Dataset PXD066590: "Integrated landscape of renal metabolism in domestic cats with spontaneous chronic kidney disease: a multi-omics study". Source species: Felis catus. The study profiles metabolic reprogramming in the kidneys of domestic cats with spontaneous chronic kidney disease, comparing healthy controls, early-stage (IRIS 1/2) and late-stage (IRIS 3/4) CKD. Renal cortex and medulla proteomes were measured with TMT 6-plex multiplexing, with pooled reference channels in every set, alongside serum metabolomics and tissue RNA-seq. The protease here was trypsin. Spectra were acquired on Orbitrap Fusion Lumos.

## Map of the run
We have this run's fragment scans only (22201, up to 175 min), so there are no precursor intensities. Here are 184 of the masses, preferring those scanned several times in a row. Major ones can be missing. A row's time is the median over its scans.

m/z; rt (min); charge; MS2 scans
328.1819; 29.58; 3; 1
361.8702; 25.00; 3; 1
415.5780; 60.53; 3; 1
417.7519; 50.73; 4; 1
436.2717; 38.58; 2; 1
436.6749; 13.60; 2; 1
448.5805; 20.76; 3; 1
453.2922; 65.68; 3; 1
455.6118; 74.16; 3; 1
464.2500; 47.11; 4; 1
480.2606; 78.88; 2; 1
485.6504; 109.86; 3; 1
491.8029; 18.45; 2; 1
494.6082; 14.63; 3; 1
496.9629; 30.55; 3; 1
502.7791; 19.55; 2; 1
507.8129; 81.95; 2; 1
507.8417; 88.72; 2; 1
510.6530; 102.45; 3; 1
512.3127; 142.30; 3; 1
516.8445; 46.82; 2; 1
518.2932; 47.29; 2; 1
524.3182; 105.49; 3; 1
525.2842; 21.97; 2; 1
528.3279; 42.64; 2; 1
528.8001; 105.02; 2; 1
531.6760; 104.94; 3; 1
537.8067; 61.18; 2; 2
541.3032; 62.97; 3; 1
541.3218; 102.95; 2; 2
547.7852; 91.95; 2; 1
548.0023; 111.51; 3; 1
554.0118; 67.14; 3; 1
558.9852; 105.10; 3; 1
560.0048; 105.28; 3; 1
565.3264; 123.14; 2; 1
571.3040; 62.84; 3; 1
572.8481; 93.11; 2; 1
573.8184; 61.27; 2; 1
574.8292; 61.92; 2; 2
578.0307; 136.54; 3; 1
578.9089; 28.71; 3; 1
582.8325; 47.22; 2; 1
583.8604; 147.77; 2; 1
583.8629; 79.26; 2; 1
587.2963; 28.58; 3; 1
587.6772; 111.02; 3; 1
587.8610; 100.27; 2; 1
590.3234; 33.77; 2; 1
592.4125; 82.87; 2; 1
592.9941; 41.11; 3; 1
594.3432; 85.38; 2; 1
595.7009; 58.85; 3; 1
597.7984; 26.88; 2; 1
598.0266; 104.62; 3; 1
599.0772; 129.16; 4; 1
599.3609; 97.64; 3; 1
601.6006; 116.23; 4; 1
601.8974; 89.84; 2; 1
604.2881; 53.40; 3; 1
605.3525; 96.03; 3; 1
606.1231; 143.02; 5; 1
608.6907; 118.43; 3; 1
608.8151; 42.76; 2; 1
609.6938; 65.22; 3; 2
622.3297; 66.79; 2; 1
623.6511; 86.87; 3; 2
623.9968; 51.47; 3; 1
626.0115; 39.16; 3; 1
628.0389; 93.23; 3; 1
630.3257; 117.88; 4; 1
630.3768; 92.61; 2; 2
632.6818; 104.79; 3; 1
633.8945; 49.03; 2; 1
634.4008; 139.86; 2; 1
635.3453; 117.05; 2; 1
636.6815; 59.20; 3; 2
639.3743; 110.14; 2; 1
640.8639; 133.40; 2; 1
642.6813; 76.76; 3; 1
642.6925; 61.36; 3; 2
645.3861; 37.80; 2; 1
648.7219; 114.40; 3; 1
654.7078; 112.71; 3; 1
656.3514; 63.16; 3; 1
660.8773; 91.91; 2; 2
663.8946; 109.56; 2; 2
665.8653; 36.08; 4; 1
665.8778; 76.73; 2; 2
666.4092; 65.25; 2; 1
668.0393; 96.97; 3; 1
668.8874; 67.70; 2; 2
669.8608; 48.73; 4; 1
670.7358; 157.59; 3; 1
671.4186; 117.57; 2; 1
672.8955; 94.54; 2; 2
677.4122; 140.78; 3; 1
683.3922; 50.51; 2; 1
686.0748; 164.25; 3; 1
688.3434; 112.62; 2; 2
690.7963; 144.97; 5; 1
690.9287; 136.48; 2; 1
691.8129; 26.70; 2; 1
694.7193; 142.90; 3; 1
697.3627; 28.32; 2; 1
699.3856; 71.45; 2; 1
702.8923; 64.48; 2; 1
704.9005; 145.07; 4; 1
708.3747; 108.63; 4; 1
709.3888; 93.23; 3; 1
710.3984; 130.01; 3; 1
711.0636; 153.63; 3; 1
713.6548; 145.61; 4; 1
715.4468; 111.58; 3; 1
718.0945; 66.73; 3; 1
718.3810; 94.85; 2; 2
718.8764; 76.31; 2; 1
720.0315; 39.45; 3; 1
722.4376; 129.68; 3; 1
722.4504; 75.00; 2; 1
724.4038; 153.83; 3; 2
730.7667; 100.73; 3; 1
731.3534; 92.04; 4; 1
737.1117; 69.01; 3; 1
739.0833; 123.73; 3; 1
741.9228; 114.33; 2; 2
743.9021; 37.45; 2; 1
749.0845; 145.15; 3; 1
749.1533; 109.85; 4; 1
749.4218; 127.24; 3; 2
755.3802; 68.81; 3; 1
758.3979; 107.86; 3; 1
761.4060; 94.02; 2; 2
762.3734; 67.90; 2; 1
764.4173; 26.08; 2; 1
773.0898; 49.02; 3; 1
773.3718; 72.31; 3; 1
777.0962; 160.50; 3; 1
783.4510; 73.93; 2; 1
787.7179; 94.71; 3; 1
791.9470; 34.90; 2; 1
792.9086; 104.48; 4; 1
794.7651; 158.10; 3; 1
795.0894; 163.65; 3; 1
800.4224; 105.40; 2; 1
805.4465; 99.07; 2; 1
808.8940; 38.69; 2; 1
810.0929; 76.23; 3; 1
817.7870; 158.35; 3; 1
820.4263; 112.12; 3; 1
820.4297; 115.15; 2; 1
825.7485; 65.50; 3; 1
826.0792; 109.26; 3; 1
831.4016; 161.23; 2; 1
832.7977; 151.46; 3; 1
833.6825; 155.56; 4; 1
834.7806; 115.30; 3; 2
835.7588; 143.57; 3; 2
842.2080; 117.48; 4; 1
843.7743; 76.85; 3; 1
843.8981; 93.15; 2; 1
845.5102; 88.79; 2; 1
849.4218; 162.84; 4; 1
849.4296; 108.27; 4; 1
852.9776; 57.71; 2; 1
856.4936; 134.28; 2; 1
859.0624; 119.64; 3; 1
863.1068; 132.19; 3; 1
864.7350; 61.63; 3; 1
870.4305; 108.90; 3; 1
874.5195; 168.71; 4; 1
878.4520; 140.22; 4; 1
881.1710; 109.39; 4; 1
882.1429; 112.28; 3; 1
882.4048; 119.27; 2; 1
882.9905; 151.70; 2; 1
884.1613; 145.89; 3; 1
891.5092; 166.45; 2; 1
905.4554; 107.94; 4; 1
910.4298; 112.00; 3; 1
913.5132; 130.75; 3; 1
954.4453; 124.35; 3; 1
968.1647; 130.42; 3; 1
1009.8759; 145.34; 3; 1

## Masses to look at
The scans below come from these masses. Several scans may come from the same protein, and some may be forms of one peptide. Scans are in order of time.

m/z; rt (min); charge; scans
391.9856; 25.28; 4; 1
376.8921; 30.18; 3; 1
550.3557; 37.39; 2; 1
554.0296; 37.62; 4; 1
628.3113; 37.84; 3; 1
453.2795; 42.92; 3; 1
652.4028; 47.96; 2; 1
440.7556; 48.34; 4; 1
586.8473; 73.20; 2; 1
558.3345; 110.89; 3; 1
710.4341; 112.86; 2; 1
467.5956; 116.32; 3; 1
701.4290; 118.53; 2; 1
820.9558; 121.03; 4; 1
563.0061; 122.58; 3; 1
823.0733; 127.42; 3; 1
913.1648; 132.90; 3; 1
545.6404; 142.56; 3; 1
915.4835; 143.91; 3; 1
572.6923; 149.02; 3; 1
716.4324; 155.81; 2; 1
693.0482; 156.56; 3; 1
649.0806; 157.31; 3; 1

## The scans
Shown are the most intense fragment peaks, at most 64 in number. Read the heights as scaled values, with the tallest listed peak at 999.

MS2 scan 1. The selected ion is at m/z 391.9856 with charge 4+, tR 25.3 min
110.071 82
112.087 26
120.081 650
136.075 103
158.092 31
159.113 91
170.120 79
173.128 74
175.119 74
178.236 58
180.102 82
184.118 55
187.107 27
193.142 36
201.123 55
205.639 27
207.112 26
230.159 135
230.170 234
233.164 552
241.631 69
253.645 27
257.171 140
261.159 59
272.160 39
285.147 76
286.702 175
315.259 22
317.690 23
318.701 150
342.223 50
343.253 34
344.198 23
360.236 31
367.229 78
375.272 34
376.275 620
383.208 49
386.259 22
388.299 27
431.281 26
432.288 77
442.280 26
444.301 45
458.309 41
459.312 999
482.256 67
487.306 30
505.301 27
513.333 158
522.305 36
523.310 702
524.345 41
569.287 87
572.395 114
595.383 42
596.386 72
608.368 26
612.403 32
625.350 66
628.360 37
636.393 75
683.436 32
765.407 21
Likeliest peptide: (+229.16)-HDSITVAVHK(+229.16) (99%)
Peak labels: 376.275 = y1 +K(+229.16), 513.333 = y2 +H, 257.171 = y2++, 612.403 = y3 +V, 683.436 = y4 +A, 342.223 = y4++, 442.280 = y6++ +TV, 367.229 = b1 +(+229.16)-H, 184.118 = b1++, 482.256 = b2 +D, 241.631 = b2++, 569.287 = b3 +S, 285.147 = b3++, 765.407 = b5-H2O, 383.208 = b5-H2O++, 272.160 = TVA internal, 110.071 = imm. H, 230.170 = intact tag

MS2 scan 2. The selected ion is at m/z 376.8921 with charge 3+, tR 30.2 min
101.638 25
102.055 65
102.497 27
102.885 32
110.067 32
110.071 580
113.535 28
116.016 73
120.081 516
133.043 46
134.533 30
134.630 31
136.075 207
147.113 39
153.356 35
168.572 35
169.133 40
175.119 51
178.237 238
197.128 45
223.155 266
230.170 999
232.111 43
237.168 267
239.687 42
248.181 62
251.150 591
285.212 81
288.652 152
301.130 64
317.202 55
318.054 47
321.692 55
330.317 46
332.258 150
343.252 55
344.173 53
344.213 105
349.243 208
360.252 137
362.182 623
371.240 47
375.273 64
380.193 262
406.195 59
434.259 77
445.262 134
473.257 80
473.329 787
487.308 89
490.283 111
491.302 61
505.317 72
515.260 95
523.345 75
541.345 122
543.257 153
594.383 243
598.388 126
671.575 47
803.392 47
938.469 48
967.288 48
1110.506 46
Likeliest peptide: HLEYLPK(+229.16) (80%)
Peak labels: 473.329 = y2 +PK(+229.16), 237.168 = y2++, 251.150 = b2 +HL, 380.193 = b3 +E, 543.257 = b4 +Y, 362.182 = b3-H2O, 223.155 = a2, 515.260 = a4, 406.195 = LEY internal, 102.055 = imm. E, 110.071 = imm. H, 136.075 = imm. Y, 230.170 = intact tag

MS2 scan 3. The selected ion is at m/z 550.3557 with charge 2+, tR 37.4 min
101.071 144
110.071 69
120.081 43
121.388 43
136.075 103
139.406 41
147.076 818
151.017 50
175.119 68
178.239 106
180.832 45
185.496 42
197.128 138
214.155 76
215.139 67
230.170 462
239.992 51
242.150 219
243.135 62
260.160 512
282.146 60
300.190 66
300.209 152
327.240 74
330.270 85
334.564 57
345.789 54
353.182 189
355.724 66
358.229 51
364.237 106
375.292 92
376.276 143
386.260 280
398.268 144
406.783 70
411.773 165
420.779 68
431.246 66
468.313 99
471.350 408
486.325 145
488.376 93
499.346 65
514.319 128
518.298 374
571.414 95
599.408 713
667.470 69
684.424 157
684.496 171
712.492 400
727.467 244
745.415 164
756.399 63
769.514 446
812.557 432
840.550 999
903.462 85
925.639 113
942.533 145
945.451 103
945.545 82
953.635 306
Likeliest peptide: LK(+229.16)QIGALQ (98%)
Peak labels: 147.076 = y1 +Q, 260.160 = y2 +L, 471.350 = b2 +LK(+229.16), 599.408 = b3 +Q, 712.492 = b4 +I, 769.514 = b5 +G, 840.550 = b6 +A, 420.779 = b6++, 953.635 = b7 +L, 242.150 = y2-H2O, 243.135 = y2-NH3, 411.773 = b6-H2O++, 468.313 = b7-H2O++, 571.414 = a3, 684.496 = a4, 812.557 = a6, 925.639 = a7, 486.325 = K(+229.16)Q internal, 101.071 = imm. Q, 230.170 = intact tag

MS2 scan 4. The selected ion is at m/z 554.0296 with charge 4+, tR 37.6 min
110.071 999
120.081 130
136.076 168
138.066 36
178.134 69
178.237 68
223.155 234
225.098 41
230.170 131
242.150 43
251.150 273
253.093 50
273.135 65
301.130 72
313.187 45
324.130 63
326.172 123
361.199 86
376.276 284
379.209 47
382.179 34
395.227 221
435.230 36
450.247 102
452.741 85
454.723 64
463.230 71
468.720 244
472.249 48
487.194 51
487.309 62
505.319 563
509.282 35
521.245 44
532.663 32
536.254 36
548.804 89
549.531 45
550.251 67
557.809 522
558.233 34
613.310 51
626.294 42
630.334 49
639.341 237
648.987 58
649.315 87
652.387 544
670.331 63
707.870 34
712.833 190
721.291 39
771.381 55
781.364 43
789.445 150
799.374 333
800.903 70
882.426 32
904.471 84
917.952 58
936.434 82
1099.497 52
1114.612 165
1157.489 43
Likeliest peptide: HLQAYGEHYPLDHFEK(+229.16) (99%)
Peak labels: 376.276 = y1 +K(+229.16), 505.319 = y2 +E, 652.387 = y3 +F, 789.445 = y4 +H, 395.227 = y4++, 904.471 = y5 +D, 452.741 = y5++, 509.282 = y6++ +L, 1114.612 = y7 +P, 557.809 = y7++, 639.341 = y8++ +Y, 707.870 = y9++ +H, 472.249 = y9+++, 800.903 = y11++ +GE, 882.426 = y12++ +Y, 917.952 = y13++ +A, 251.150 = b2 +HL, 379.209 = b3 +Q, 450.247 = b4 +A, 613.310 = b5 +Y, 670.331 = b6 +G, 799.374 = b7 +E, 936.434 = b8 +H, 468.720 = b8++, 1099.497 = b9 +Y, 550.251 = b9++, 712.833 = b12++ +PLD, 781.364 = b13++ +H, 521.245 = b13+++, 487.309 = y2-H2O, 548.804 = y7-H2O++, 630.334 = y8-H2O++, 361.199 = b3-H2O, 223.155 = a2, 771.381 = a7, 549.531 = precursor-H2O++++, 225.098 = DH-CO internal, 242.150 = LQ internal, 253.093 = DH internal, 273.135 = HY-CO internal, 301.130 = HY internal, 313.187 = LQA internal, 324.130 = GEH internal, 326.172 = PLD internal, 463.230 = PLDH internal, 487.194 = YGEH internal, 110.071 = imm. H, 120.081 = imm. F, 136.076 = imm. Y, 230.170 = intact tag

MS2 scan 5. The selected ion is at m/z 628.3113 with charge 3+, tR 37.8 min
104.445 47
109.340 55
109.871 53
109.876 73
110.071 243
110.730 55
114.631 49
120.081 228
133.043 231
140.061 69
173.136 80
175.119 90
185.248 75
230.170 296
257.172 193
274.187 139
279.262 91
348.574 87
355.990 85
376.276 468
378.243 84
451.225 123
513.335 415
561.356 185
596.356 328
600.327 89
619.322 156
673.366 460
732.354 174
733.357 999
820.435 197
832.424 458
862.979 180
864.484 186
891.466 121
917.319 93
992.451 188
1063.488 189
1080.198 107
Likeliest peptide: (+229.16)-EASTDVC(+57.02)AFC(+57.02)HK(+229.16) (99%)
Peak labels: 376.276 = y1 +K(+229.16), 513.335 = y2 +H, 257.172 = y2++, 673.366 = y3 +C(+57.02), 820.435 = y4 +F, 891.466 = y5 +A, 733.357 = b5, 832.424 = b6 +V, 992.451 = b7 +C(+57.02), 1063.488 = b8 +A, 110.071 = imm. H, 120.081 = imm. F, 133.043 = imm. C(cam), 230.170 = intact tag

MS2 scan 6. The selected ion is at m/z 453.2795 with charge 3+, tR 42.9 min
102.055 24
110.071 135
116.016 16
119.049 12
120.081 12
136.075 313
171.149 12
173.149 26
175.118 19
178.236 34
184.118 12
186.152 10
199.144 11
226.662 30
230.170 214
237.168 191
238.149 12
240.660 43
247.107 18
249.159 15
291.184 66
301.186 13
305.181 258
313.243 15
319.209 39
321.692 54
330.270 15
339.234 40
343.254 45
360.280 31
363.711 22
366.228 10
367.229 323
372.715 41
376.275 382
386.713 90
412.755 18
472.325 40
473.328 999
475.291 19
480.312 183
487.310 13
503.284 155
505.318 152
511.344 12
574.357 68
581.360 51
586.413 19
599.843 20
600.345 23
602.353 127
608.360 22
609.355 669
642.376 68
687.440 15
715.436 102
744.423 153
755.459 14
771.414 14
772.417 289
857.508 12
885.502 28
Likeliest peptide: (+229.16)-HLEYLPK(+229.16) (99%)
Peak labels: 376.275 = y1 +K(+229.16), 473.328 = y2 +P, 237.168 = y2++, 586.413 = y3 +L, 367.229 = b1 +(+229.16)-H, 184.118 = b1++, 480.312 = b2 +L, 240.660 = b2++, 609.355 = b3 +E, 305.181 = b3++, 772.417 = b4 +Y, 386.713 = b4++, 885.502 = b5 +L, 339.234 = a1, 581.360 = a3, 744.423 = a4, 857.508 = a5, 102.055 = imm. E, 110.071 = imm. H, 136.075 = imm. Y, 230.170 = intact tag

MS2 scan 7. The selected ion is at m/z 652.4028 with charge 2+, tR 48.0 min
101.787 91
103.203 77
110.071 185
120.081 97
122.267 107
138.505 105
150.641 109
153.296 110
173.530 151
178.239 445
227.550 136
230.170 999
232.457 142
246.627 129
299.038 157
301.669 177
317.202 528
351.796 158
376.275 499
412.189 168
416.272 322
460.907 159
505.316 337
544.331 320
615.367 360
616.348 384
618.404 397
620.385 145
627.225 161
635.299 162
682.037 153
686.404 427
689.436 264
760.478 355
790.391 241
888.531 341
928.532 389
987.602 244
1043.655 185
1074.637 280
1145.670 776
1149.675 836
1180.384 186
Likeliest peptide: (+229.16)-SVQAALEK(+229.16) (99%)
Peak labels: 376.275 = y1 +K(+229.16), 505.316 = y2 +E, 618.404 = y3 +L, 689.436 = y4 +A, 760.478 = y5 +A, 888.531 = y6 +Q, 987.602 = y7 +V, 317.202 = b1 +(+229.16)-S, 416.272 = b2 +V, 544.331 = b3 +Q, 615.367 = b4 +A, 686.404 = b5 +A, 928.532 = b7 +LE, 230.170 = intact tag

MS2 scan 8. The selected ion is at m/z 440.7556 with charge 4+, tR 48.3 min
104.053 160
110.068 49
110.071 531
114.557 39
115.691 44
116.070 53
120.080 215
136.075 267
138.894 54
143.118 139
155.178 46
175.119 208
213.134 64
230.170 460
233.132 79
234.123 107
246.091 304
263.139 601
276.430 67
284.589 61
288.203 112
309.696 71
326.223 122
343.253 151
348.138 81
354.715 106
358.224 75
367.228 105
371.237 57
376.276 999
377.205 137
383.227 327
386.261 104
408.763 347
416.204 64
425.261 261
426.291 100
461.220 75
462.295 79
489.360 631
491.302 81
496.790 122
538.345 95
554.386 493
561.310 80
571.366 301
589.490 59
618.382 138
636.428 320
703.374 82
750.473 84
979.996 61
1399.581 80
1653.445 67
Likeliest peptide: (+229.16)-LVEHGLNETIHIR (99%)
Peak labels: 175.119 = y1 +R, 288.203 = y2 +I, 425.261 = y3 +H, 213.134 = y3++, 538.345 = y4 +I, 343.253 = b1 +(+229.16)-L, 571.366 = b3 +VE, 354.715 = b4++ +H, 383.227 = b5++ +G, 496.790 = b7++ +LN, 561.310 = b8++ +E, 110.071 = imm. H, 230.170 = intact tag

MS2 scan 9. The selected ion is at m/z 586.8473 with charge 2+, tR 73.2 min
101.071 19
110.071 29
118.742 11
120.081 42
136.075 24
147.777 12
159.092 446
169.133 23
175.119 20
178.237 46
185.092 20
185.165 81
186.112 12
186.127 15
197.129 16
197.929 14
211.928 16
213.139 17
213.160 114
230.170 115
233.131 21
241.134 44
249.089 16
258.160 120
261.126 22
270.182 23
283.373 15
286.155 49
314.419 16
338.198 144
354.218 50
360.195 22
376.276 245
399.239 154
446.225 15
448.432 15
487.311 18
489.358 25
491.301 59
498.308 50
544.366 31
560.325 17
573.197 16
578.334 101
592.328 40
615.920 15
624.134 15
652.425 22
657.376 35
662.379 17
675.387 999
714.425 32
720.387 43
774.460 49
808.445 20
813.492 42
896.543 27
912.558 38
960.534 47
Likeliest peptide: LVWVPSDK(+229.16) (99%)
Peak labels: 376.276 = y1 +K(+229.16), 491.301 = y2 +D, 578.334 = y3 +S, 675.387 = y4 +P, 338.198 = y4++, 774.460 = y5 +V, 960.534 = y6 +W, 213.160 = b2 +LV, 399.239 = b3 +W, 498.308 = b4 +V, 560.325 = y3-H2O, 657.376 = y4-H2O, 185.165 = a2, 169.133 = VP-CO internal, 185.092 = PS internal, 197.129 = VP internal, 258.160 = VW-CO internal, 286.155 = VW internal, 159.092 = imm. W, 230.170 = intact tag

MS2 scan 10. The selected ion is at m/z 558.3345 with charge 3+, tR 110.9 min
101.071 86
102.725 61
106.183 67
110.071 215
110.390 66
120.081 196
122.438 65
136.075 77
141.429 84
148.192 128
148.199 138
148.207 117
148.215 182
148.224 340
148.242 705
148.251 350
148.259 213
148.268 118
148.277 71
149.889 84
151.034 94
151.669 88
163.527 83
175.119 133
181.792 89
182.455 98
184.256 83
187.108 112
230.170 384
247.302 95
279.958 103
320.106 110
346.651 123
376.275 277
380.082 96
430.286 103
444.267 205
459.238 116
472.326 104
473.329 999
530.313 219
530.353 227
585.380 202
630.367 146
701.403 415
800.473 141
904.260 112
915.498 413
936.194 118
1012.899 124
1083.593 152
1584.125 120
Likeliest peptide: (+229.16)-SLEAAVDVSVPK(+229.16) (99%)
Peak labels: 376.275 = y1 +K(+229.16), 473.329 = y2 +P, 430.286 = b2 +(+229.16)-SL, 630.367 = b4 +EA, 701.403 = b5 +A, 800.473 = b6 +V, 915.498 = b7 +D, 1083.593 = b9-H2O, 230.170 = intact tag

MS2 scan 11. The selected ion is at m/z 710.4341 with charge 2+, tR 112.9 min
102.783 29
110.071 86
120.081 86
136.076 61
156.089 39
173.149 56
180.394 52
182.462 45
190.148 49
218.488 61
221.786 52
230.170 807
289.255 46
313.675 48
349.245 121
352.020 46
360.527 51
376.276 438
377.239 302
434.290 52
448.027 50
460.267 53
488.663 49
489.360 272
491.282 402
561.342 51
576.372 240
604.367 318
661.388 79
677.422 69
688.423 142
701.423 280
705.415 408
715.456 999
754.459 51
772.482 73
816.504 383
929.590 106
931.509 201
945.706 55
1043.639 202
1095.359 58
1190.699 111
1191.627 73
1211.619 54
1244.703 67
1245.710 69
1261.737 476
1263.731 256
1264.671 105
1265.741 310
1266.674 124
Likeliest peptide: (+229.16)-FNITPEIK(+229.16) (99%)
Peak labels: 376.276 = y1 +K(+229.16), 489.360 = y2 +I, 715.456 = y4 +PE, 816.504 = y5 +T, 929.590 = y6 +I, 1043.639 = y7 +N, 377.239 = b1 +(+229.16)-F, 491.282 = b2 +N, 604.367 = b3 +I, 705.415 = b4 +T, 931.509 = b6 +PE, 349.245 = a1, 576.372 = a3, 677.422 = a4, 120.081 = imm. F, 230.170 = intact tag

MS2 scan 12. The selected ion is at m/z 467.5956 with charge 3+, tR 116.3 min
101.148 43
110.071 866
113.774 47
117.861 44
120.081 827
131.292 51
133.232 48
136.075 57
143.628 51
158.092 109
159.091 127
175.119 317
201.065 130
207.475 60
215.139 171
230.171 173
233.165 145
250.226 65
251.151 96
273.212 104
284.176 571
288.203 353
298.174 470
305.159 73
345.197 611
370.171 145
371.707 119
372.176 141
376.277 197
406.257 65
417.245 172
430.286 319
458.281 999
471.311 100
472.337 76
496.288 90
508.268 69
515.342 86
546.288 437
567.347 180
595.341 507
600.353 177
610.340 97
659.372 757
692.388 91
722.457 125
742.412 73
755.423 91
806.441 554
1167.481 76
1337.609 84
Likeliest peptide: (+229.16)-DLHFLEELR (99%)
Peak labels: 175.119 = y1 +R, 288.203 = y2 +L, 417.245 = y3 +E, 546.288 = y4 +E, 659.372 = y5 +L, 806.441 = y6 +F, 345.197 = b1 +(+229.16)-D, 458.281 = b2 +L, 595.341 = b3 +H, 298.174 = b3++, 742.412 = b4 +F, 371.707 = b4++, 158.092 = y1-NH3, 430.286 = a2, 567.347 = a3, 251.151 = LH internal, 372.176 = LEE internal, 110.071 = imm. H, 120.081 = imm. F, 230.171 = intact tag

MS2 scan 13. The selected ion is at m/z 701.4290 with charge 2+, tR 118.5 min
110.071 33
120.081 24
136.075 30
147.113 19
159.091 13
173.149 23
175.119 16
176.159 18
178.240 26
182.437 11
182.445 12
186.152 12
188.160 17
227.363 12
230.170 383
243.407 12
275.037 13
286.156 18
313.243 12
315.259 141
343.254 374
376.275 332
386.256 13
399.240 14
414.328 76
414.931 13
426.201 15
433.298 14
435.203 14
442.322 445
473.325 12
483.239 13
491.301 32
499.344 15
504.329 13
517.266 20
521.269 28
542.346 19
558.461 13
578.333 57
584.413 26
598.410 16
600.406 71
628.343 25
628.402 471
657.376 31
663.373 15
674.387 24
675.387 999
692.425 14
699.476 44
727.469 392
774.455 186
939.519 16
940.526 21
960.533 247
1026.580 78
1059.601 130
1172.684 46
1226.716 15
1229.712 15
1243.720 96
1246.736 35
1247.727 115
Compared with scan 9, the neutral mass is about 229.16 Da heavier. Shared peaks include scan 9's y1, y2, y3, y4, y5 and y6. Shifted by that mass: that scan's b2 to 442.322, b3 to 628.402, b4 to 727.469.
Likeliest peptide: (+229.16)-LVWVPSDK(+229.16) (99%)
Peak labels: 376.275 = y1 +K(+229.16), 491.301 = y2 +D, 578.333 = y3 +S, 675.387 = y4 +P, 774.455 = y5 +V, 960.533 = y6 +W, 1059.601 = y7 +V, 343.254 = b1 +(+229.16)-L, 442.322 = b2 +V, 628.402 = b3 +W, 727.469 = b4 +V, 1026.580 = b7 +PSD, 657.376 = y4-H2O, 315.259 = a1, 414.328 = a2, 600.406 = a3, 699.476 = a4, 692.425 = precursor-H2O++, 286.156 = VW internal, 159.091 = imm. W, 230.170 = intact tag

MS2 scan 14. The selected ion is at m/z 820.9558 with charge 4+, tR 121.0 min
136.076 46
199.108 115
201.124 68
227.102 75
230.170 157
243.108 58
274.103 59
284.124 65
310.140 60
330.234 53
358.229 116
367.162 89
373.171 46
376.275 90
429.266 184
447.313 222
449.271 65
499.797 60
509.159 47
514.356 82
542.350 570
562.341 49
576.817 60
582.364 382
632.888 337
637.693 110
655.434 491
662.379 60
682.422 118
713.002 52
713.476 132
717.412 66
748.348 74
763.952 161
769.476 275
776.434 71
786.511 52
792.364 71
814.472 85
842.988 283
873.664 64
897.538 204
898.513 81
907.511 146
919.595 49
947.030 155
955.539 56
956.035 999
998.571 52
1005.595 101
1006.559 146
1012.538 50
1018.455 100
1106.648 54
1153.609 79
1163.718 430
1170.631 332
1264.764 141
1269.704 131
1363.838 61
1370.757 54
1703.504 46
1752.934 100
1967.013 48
Likeliest peptide: (+229.16)-QALLNQTGDVTPEGTYVTPFK(+229.16)DAK(+229.16) (99%)
Peak labels: 376.275 = y1 +K(+229.16), 447.313 = y2 +A, 562.341 = y3 +D, 919.595 = y4 +K(+229.16), 1163.718 = y6 +PF, 582.364 = y6++, 1264.764 = y7 +T, 632.888 = y7++, 1363.838 = y8 +V, 682.422 = y8++, 763.952 = y9++ +Y, 814.472 = y10++ +T, 842.988 = y11++ +G, 907.511 = y12++ +E, 956.035 = y13++ +P, 637.693 = y13+++, 1006.559 = y14++ +T, 358.229 = b1 +(+229.16)-Q, 429.266 = b2 +A, 542.350 = b3 +L, 655.434 = b4 +L, 769.476 = b5 +N, 897.538 = b6 +Q, 1170.631 = b9 +TGD, 1269.704 = b10 +V, 1370.757 = b11 +T, 947.030 = y13-H2O++, 1153.609 = b9-NH3, 330.234 = a1, 514.356 = a3, 199.108 = TP internal, 201.124 = VT internal, 227.102 = PE internal, 243.108 = NQ internal, 274.103 = TGD internal, 284.124 = PEG internal, 373.171 = TGDV internal, 717.412 = PFK(+229.16)D internal, 136.076 = imm. Y, 230.170 = intact tag

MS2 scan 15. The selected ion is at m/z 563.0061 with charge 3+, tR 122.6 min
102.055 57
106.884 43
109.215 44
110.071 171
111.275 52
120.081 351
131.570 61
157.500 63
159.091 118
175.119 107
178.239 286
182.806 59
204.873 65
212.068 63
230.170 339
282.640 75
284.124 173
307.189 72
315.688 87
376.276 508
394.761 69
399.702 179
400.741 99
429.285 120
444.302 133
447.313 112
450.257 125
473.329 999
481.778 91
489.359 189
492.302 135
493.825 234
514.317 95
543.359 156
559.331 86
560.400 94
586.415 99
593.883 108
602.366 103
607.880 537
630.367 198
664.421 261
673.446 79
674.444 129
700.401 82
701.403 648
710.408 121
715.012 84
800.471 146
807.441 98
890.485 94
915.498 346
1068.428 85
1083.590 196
Likeliest peptide: (+229.16)-SLEAAVDVSLPK(+229.16) (99%)
Peak labels: 376.276 = y1 +K(+229.16), 473.329 = y2 +P, 586.415 = y3 +L, 673.446 = y4 +S, 559.331 = b3 +(+229.16)-SLE, 630.367 = b4 +A, 701.403 = b5 +A, 800.471 = b6 +V, 915.498 = b7 +D, 1083.590 = b9-H2O, 102.055 = imm. E, 230.170 = intact tag

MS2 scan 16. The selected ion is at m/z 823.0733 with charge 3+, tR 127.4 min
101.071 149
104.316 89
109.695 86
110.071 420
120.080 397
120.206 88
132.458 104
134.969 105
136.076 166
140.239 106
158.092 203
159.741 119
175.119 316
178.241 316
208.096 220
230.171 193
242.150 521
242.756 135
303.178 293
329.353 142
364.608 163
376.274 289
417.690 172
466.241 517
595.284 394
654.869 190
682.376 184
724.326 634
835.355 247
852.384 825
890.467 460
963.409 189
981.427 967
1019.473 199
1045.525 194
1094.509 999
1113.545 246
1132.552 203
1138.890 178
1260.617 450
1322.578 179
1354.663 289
Likeliest peptide: LQQLFNHTMFILEQEEYQR (99%)
Peak labels: 175.119 = y1 +R, 303.178 = y2 +Q, 466.241 = y3 +Y, 595.284 = y4 +E, 724.326 = y5 +E, 852.384 = y6 +Q, 981.427 = y7 +E, 1094.509 = y8 +L, 1354.663 = y10 +FI, 242.150 = b2 +LQ, 1113.545 = b9, 1260.617 = b10 +F, 158.092 = y1-NH3, 835.355 = y6-NH3, 417.690 = y6-H2O++, 963.409 = y7-H2O, 101.071 = imm. Q, 110.071 = imm. H, 120.080 = imm. F, 136.076 = imm. Y

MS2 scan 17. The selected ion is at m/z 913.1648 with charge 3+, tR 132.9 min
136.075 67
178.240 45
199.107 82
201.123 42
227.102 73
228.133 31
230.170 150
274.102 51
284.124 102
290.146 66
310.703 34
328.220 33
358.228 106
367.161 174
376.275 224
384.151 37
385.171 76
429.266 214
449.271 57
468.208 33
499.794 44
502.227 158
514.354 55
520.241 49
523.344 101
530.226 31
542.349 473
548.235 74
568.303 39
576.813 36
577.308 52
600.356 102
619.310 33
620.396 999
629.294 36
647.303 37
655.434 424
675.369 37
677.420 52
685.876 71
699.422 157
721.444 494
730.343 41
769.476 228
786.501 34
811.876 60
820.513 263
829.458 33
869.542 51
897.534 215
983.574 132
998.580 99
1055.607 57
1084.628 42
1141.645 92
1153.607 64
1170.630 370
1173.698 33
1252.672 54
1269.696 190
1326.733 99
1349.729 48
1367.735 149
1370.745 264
Relative to scan 14, the neutral mass is about 543.32 Da lighter. The peaks in common include that scan's b3, b4, b5, b6, b9, b10, b11 and y1. Moved by the same mass, divided by the ion's charge: that scan's y6 to 620.396 (y3 here), y6++ to 310.703 (y3++ here), y7 to 721.444 (y4 here), y8 to 820.513 (y5 here).
Likeliest peptide: (+229.16)-QALLNQTGDVTPEGTYVTPFK(+229.16) (99%)
Peak labels: 376.275 = y1 +K(+229.16), 523.344 = y2 +F, 620.396 = y3 +P, 310.703 = y3++, 721.444 = y4 +T, 820.513 = y5 +V, 983.574 = y6 +Y, 1084.628 = y7 +T, 1141.645 = y8 +G, 1367.735 = y10 +PE, 358.228 = b1 +(+229.16)-Q, 429.266 = b2 +A, 542.349 = b3 +L, 655.434 = b4 +L, 769.476 = b5 +N, 897.534 = b6 +Q, 998.580 = b7 +T, 1055.607 = b8 +G, 1170.630 = b9 +D, 1269.696 = b10 +V, 1370.745 = b11 +T, 1349.729 = y10-H2O, 675.369 = y10-H2O++, 1153.607 = b9-NH3, 1252.672 = b10-NH3, 514.354 = a3, 869.542 = a6, 199.107 = TP internal, 201.123 = VT internal, 227.102 = PE internal, 228.133 = LN internal, 274.102 = TGD internal, 284.124 = PEG internal, 385.171 = TPEG internal, 548.235 = PEGTY internal, 647.303 = PEGTYV internal, 136.075 = imm. Y, 230.170 = intact tag

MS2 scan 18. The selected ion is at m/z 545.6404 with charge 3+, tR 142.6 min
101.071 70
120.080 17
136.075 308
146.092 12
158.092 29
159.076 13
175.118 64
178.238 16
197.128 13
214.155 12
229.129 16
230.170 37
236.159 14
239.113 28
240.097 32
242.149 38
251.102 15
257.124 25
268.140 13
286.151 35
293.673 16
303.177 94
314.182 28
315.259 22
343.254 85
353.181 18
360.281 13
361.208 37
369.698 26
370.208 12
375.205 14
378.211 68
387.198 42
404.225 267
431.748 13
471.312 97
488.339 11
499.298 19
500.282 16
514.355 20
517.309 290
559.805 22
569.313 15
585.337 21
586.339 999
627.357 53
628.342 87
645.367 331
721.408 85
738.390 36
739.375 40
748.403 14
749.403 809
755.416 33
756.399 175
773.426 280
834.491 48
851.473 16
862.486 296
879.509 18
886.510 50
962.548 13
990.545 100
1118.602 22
Likeliest peptide: (+229.16)-IQDYLQQLTGAR (99%)
Peak labels: 175.118 = y1 +R, 303.177 = y3 +GA, 404.225 = y4 +T, 517.309 = y5 +L, 645.367 = y6 +Q, 773.426 = y7 +Q, 886.510 = y8 +L, 343.254 = b1 +(+229.16)-I, 471.312 = b2 +Q, 586.339 = b3 +D, 749.403 = b4 +Y, 862.486 = b5 +L, 990.545 = b6 +Q, 1118.602 = b7 +Q, 158.092 = y1-NH3, 229.129 = y2-NH3, 286.151 = y3-NH3, 387.198 = y4-NH3, 499.298 = y5-H2O, 500.282 = y5-NH3, 627.357 = y6-H2O, 628.342 = y6-NH3, 314.182 = y6-H2O++, 755.416 = y7-H2O, 756.399 = y7-NH3, 378.211 = y7-H2O++, 569.313 = b3-NH3, 315.259 = a1, 721.408 = a4, 834.491 = a5, 962.548 = a6, 159.076 = TG internal, 214.155 = LQ-CO internal, 242.149 = LQ internal, 257.124 = QQ internal, 370.208 = LQQ internal, 101.071 = imm. Q, 136.075 = imm. Y, 230.170 = intact tag

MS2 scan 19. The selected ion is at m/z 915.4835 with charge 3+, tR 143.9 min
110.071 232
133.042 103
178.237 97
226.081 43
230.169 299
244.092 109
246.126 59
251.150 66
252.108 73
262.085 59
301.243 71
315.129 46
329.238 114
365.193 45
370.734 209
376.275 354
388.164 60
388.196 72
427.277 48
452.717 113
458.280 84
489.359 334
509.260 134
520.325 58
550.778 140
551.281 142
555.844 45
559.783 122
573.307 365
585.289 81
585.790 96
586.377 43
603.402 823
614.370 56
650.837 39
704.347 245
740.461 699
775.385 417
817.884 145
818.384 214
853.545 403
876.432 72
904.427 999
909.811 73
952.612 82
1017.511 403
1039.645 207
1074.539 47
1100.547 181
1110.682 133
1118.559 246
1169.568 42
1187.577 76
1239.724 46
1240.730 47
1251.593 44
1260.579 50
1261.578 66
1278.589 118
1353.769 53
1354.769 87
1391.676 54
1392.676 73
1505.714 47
Likeliest peptide: (+229.16)-VEDMAELTC(+57.02)LNEASVLHNLK(+229.16) (99%)
Peak labels: 376.275 = y1 +K(+229.16), 489.359 = y2 +L, 603.402 = y3 +N, 740.461 = y4 +H, 370.734 = y4++, 853.545 = y5 +L, 427.277 = y5++, 952.612 = y6 +V, 1039.645 = y7 +S, 520.325 = y7++, 1110.682 = y8 +A, 555.844 = y8++, 1239.724 = y9 +E, 1353.769 = y10 +N, 329.238 = b1 +(+229.16)-V, 458.280 = b2 +E, 573.307 = b3 +D, 704.347 = b4 +M, 775.385 = b5 +A, 904.427 = b6 +E, 1017.511 = b7 +L, 1118.559 = b8 +T, 1278.589 = b9 +C(+57.02), 1391.676 = b10 +L, 1505.714 = b11 +N, 586.377 = y3-NH3, 1100.547 = b8-H2O, 1260.579 = b9-H2O, 301.243 = a1, 876.432 = a6, 909.811 = precursor-NH3+++, 226.081 = NE-H2O internal, 244.092 = NE internal, 251.150 = LH internal, 252.108 = HN internal, 262.085 = TC(+57.02) internal, 315.129 = NEA internal, 365.193 = LHN internal, 388.164 = C(+57.02)LN internal, 110.071 = imm. H, 133.042 = imm. C(cam), 230.169 = intact tag, 1240.730 = y9 13C, 1261.578 = b9-H2O 13C, 1354.769 = y10 13C, 1392.676 = b10 13C

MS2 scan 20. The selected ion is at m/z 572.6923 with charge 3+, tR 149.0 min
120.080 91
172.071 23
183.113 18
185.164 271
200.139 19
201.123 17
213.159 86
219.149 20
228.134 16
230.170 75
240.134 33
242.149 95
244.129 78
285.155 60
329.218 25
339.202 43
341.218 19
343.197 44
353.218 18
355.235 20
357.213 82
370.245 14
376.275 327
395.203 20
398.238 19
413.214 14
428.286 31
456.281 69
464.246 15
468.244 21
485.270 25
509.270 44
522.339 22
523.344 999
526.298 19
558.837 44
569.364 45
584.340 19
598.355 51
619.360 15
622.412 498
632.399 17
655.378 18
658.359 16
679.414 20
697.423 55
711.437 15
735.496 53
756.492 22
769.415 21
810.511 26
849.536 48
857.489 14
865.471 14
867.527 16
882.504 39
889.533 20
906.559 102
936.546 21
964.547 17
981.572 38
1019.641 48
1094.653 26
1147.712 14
Likeliest peptide: VISGVLQLGNIVFK(+229.16) (99%)
Peak labels: 376.275 = y1 +K(+229.16), 523.344 = y2 +F, 622.412 = y3 +V, 735.496 = y4 +I, 849.536 = y5 +N, 906.559 = y6 +G, 1019.641 = y7 +L, 1147.712 = y8 +Q, 213.159 = b2 +VI, 357.213 = b4 +SG, 456.281 = b5 +V, 569.364 = b6 +L, 697.423 = b7 +Q, 810.511 = b8 +L, 867.527 = b9 +G, 981.572 = b10 +N, 1094.653 = b11 +I, 889.533 = y6-NH3, 339.202 = b4-H2O, 679.414 = b7-H2O, 964.547 = b10-NH3, 185.164 = a2, 329.218 = a4, 428.286 = a5, 172.071 = GN internal, 183.113 = IS-H2O internal, 200.139 = NI-CO internal, 201.123 = IS internal, 228.134 = NI internal, 242.149 = LQ internal, 244.129 = SGV internal, 285.155 = LGN internal, 341.218 = VLQ internal, 355.235 = LQL internal, 398.238 = GVLQ internal, 413.214 = QLGN internal, 120.080 = imm. F, 230.170 = intact tag

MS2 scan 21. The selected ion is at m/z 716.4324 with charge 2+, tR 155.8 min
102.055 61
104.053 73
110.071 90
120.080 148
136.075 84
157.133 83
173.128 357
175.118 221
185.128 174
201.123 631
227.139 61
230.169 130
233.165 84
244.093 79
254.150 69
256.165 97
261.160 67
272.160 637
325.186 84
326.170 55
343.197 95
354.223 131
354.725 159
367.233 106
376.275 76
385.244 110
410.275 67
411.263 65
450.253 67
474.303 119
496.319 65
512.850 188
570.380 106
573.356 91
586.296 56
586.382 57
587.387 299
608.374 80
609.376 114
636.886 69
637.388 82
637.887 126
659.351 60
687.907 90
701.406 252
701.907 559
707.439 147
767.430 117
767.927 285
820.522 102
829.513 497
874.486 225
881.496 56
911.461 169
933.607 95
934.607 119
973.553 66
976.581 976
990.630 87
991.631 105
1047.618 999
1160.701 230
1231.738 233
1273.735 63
Likeliest peptide: SLALAFLELTVVR (99%)
Peak labels: 175.118 = y1 +R, 474.303 = y4 +TVV, 587.387 = y5 +L, 829.513 = y7 +LE, 976.581 = y8 +F, 1047.618 = y9 +A, 1160.701 = y10 +L, 1231.738 = y11 +A, 201.123 = b2 +SL, 272.160 = b3 +A, 385.244 = b4 +L, 254.150 = b3-H2O, 367.233 = b4-H2O, 173.128 = a2, 157.133 = LA-CO internal, 185.128 = LA internal, 233.165 = FL-CO internal, 256.165 = ALA internal, 261.160 = FL internal, 102.055 = imm. E, 120.080 = imm. F

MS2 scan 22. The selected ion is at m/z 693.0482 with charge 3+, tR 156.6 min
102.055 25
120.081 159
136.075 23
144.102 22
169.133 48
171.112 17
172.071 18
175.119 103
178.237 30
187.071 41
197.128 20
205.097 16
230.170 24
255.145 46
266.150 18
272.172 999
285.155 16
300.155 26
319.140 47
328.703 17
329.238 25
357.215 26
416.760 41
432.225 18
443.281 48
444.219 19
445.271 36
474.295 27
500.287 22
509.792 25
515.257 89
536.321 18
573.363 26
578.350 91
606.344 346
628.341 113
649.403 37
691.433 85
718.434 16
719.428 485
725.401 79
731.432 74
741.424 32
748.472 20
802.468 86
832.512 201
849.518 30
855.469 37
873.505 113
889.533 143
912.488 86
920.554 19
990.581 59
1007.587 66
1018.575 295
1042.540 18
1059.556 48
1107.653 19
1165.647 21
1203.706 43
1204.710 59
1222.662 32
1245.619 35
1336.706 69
Likeliest peptide: (+229.16)-VGGYILGEFGNLIAGDPR (99%)
Peak labels: 175.119 = y1 +R, 272.172 = y2 +P, 444.219 = y4 +GD, 515.257 = y5 +A, 628.341 = y6 +I, 741.424 = y7 +L, 855.469 = y8 +N, 912.488 = y9 +G, 1059.556 = y10 +F, 1245.619 = y12 +GE, 329.238 = b1 +(+229.16)-V, 443.281 = b3 +GG, 606.344 = b4 +Y, 719.428 = b5 +I, 832.512 = b6 +L, 889.533 = b7 +G, 1018.575 = b8 +E, 1165.647 = b9 +F, 1222.662 = b10 +G, 1336.706 = b11 +N, 255.145 = y2-NH3, 1042.540 = y10-NH3, 578.350 = a4, 691.433 = a5, 990.581 = a8, 171.112 = LG internal, 172.071 = GN internal, 187.071 = GE internal, 205.097 = FG internal, 285.155 = GNL internal, 300.155 = LGE internal, 319.140 = FGN internal, 432.225 = FGNL internal, 102.055 = imm. E, 120.081 = imm. F, 136.075 = imm. Y, 230.170 = intact tag

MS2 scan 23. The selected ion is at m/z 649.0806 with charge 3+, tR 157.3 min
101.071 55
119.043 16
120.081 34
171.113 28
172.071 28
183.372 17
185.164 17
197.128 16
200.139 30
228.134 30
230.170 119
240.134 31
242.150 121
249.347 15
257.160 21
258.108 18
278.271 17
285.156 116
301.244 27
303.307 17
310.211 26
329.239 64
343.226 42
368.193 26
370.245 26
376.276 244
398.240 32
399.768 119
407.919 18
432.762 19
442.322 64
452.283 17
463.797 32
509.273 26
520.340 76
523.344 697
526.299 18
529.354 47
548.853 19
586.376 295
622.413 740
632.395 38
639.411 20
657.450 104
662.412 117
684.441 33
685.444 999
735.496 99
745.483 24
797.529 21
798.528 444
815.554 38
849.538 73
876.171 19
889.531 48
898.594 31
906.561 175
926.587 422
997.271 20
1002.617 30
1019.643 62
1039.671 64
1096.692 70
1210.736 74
Relative to scan 20, the neutral mass is about 229.16 Da heavier. Shared peaks include scan 20's y1, y2, y3, y4, y5, y6 and y7. Moved by the same mass: that scan's b2 to 442.322, b4 to 586.376, b5 to 685.444, b6 to 798.528, b7 to 926.587.
Likeliest peptide: (+229.16)-VISGVLQLGNIVFK(+229.16) (99%)
Peak labels: 376.276 = y1 +K(+229.16), 523.344 = y2 +F, 622.413 = y3 +V, 735.496 = y4 +I, 849.538 = y5 +N, 906.561 = y6 +G, 1019.643 = y7 +L, 329.239 = b1 +(+229.16)-V, 442.322 = b2 +I, 529.354 = b3 +S, 586.376 = b4 +G, 685.444 = b5 +V, 798.528 = b6 +L, 926.587 = b7 +Q, 1039.671 = b8 +L, 1096.692 = b9 +G, 1210.736 = b10 +N, 889.531 = y6-NH3, 1002.617 = y7-NH3, 301.244 = a1, 657.450 = a5, 898.594 = a7, 171.113 = LG internal, 172.071 = GN internal, 200.139 = NI-CO internal, 228.134 = NI internal, 242.150 = LQ internal, 285.156 = LGN internal, 398.240 = GVLQ internal, 101.071 = imm. Q, 120.081 = imm. F, 230.170 = intact tag

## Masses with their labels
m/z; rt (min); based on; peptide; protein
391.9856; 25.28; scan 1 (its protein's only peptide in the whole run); (+229.16)-HDSITVAVHK(+229.16); LAMTOR5 (rests on one peptide)
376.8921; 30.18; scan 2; HLEYLPK(+229.16) (uncertain); ACOX3, if the peptide is right
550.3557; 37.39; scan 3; LK(+229.16)QIGALQ; GLRX
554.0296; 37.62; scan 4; HLQAYGEHYPLDHFEK(+229.16); TMEM91
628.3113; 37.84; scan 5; (+229.16)-EASTDVC(+57.02)AFC(+57.02)HK(+229.16); FBLIM1
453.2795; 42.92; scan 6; (+229.16)-HLEYLPK(+229.16); ACOX3
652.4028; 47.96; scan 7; (+229.16)-SVQAALEK(+229.16); ECH1
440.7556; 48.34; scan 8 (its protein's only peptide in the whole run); (+229.16)-LVEHGLNETIHIR; NUP54 (rests on one peptide)
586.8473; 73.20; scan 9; LVWVPSDK(+229.16); MYH9
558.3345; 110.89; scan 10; (+229.16)-SLEAAVDVSVPK(+229.16); ALPK3
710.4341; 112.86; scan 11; (+229.16)-FNITPEIK(+229.16); CRAT
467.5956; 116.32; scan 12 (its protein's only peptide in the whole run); (+229.16)-DLHFLEELR; IGFALS (rests on one peptide)
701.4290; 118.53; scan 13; (+229.16)-LVWVPSDK(+229.16); MYH9
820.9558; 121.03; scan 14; (+229.16)-QALLNQTGDVTPEGTYVTPFK(+229.16)DAK(+229.16); ACOX3
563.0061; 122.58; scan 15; (+229.16)-SLEAAVDVSLPK(+229.16); ALPK3
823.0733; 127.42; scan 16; LQQLFNHTMFILEQEEYQR; MYH9
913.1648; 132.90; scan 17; (+229.16)-QALLNQTGDVTPEGTYVTPFK(+229.16); ACOX3
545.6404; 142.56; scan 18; (+229.16)-IQDYLQQLTGAR; GLRX
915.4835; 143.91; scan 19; (+229.16)-VEDMAELTC(+57.02)LNEASVLHNLK(+229.16); MYH9
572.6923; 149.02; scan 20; VISGVLQLGNIVFK(+229.16); MYH9
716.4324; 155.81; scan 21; SLALAFLELTVVR; ACOX3
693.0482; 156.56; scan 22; (+229.16)-VGGYILGEFGNLIAGDPR; AP2A2
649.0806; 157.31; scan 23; (+229.16)-VISGVLQLGNIVFK(+229.16); MYH9

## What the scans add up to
- Scans 3 and 18: 2 peptides of Glutaredoxin-1 (GLRX, A0ABI7WSP4). These scans cover residues 57-68 and 99-106 of its 106 residues.
- Scans 6, 14, 17 and 21: 4 peptides of Acyl-coenzyme A oxidase (ACOX3, A0ABI7Z2U2). These scans cover residues 140-146, 271-294 and 557-569 of its 700 residues. Scan 2 may belong here too.
- Scans 9, 13, 16, 19, 20 and 23: 4 peptides of Myosin-9 (MYH9, A0ABI7YXZ1). These scans cover residues 31-38, 83-102, 342-355 and 476-494 of its 1981 residues.
- Scans 10 and 15: 2 peptides of PDZ domain-containing protein (ALPK3, A0ABI7XKR1). These scans cover residues 1170-1181 and 1338-1349 of its 6246 residues.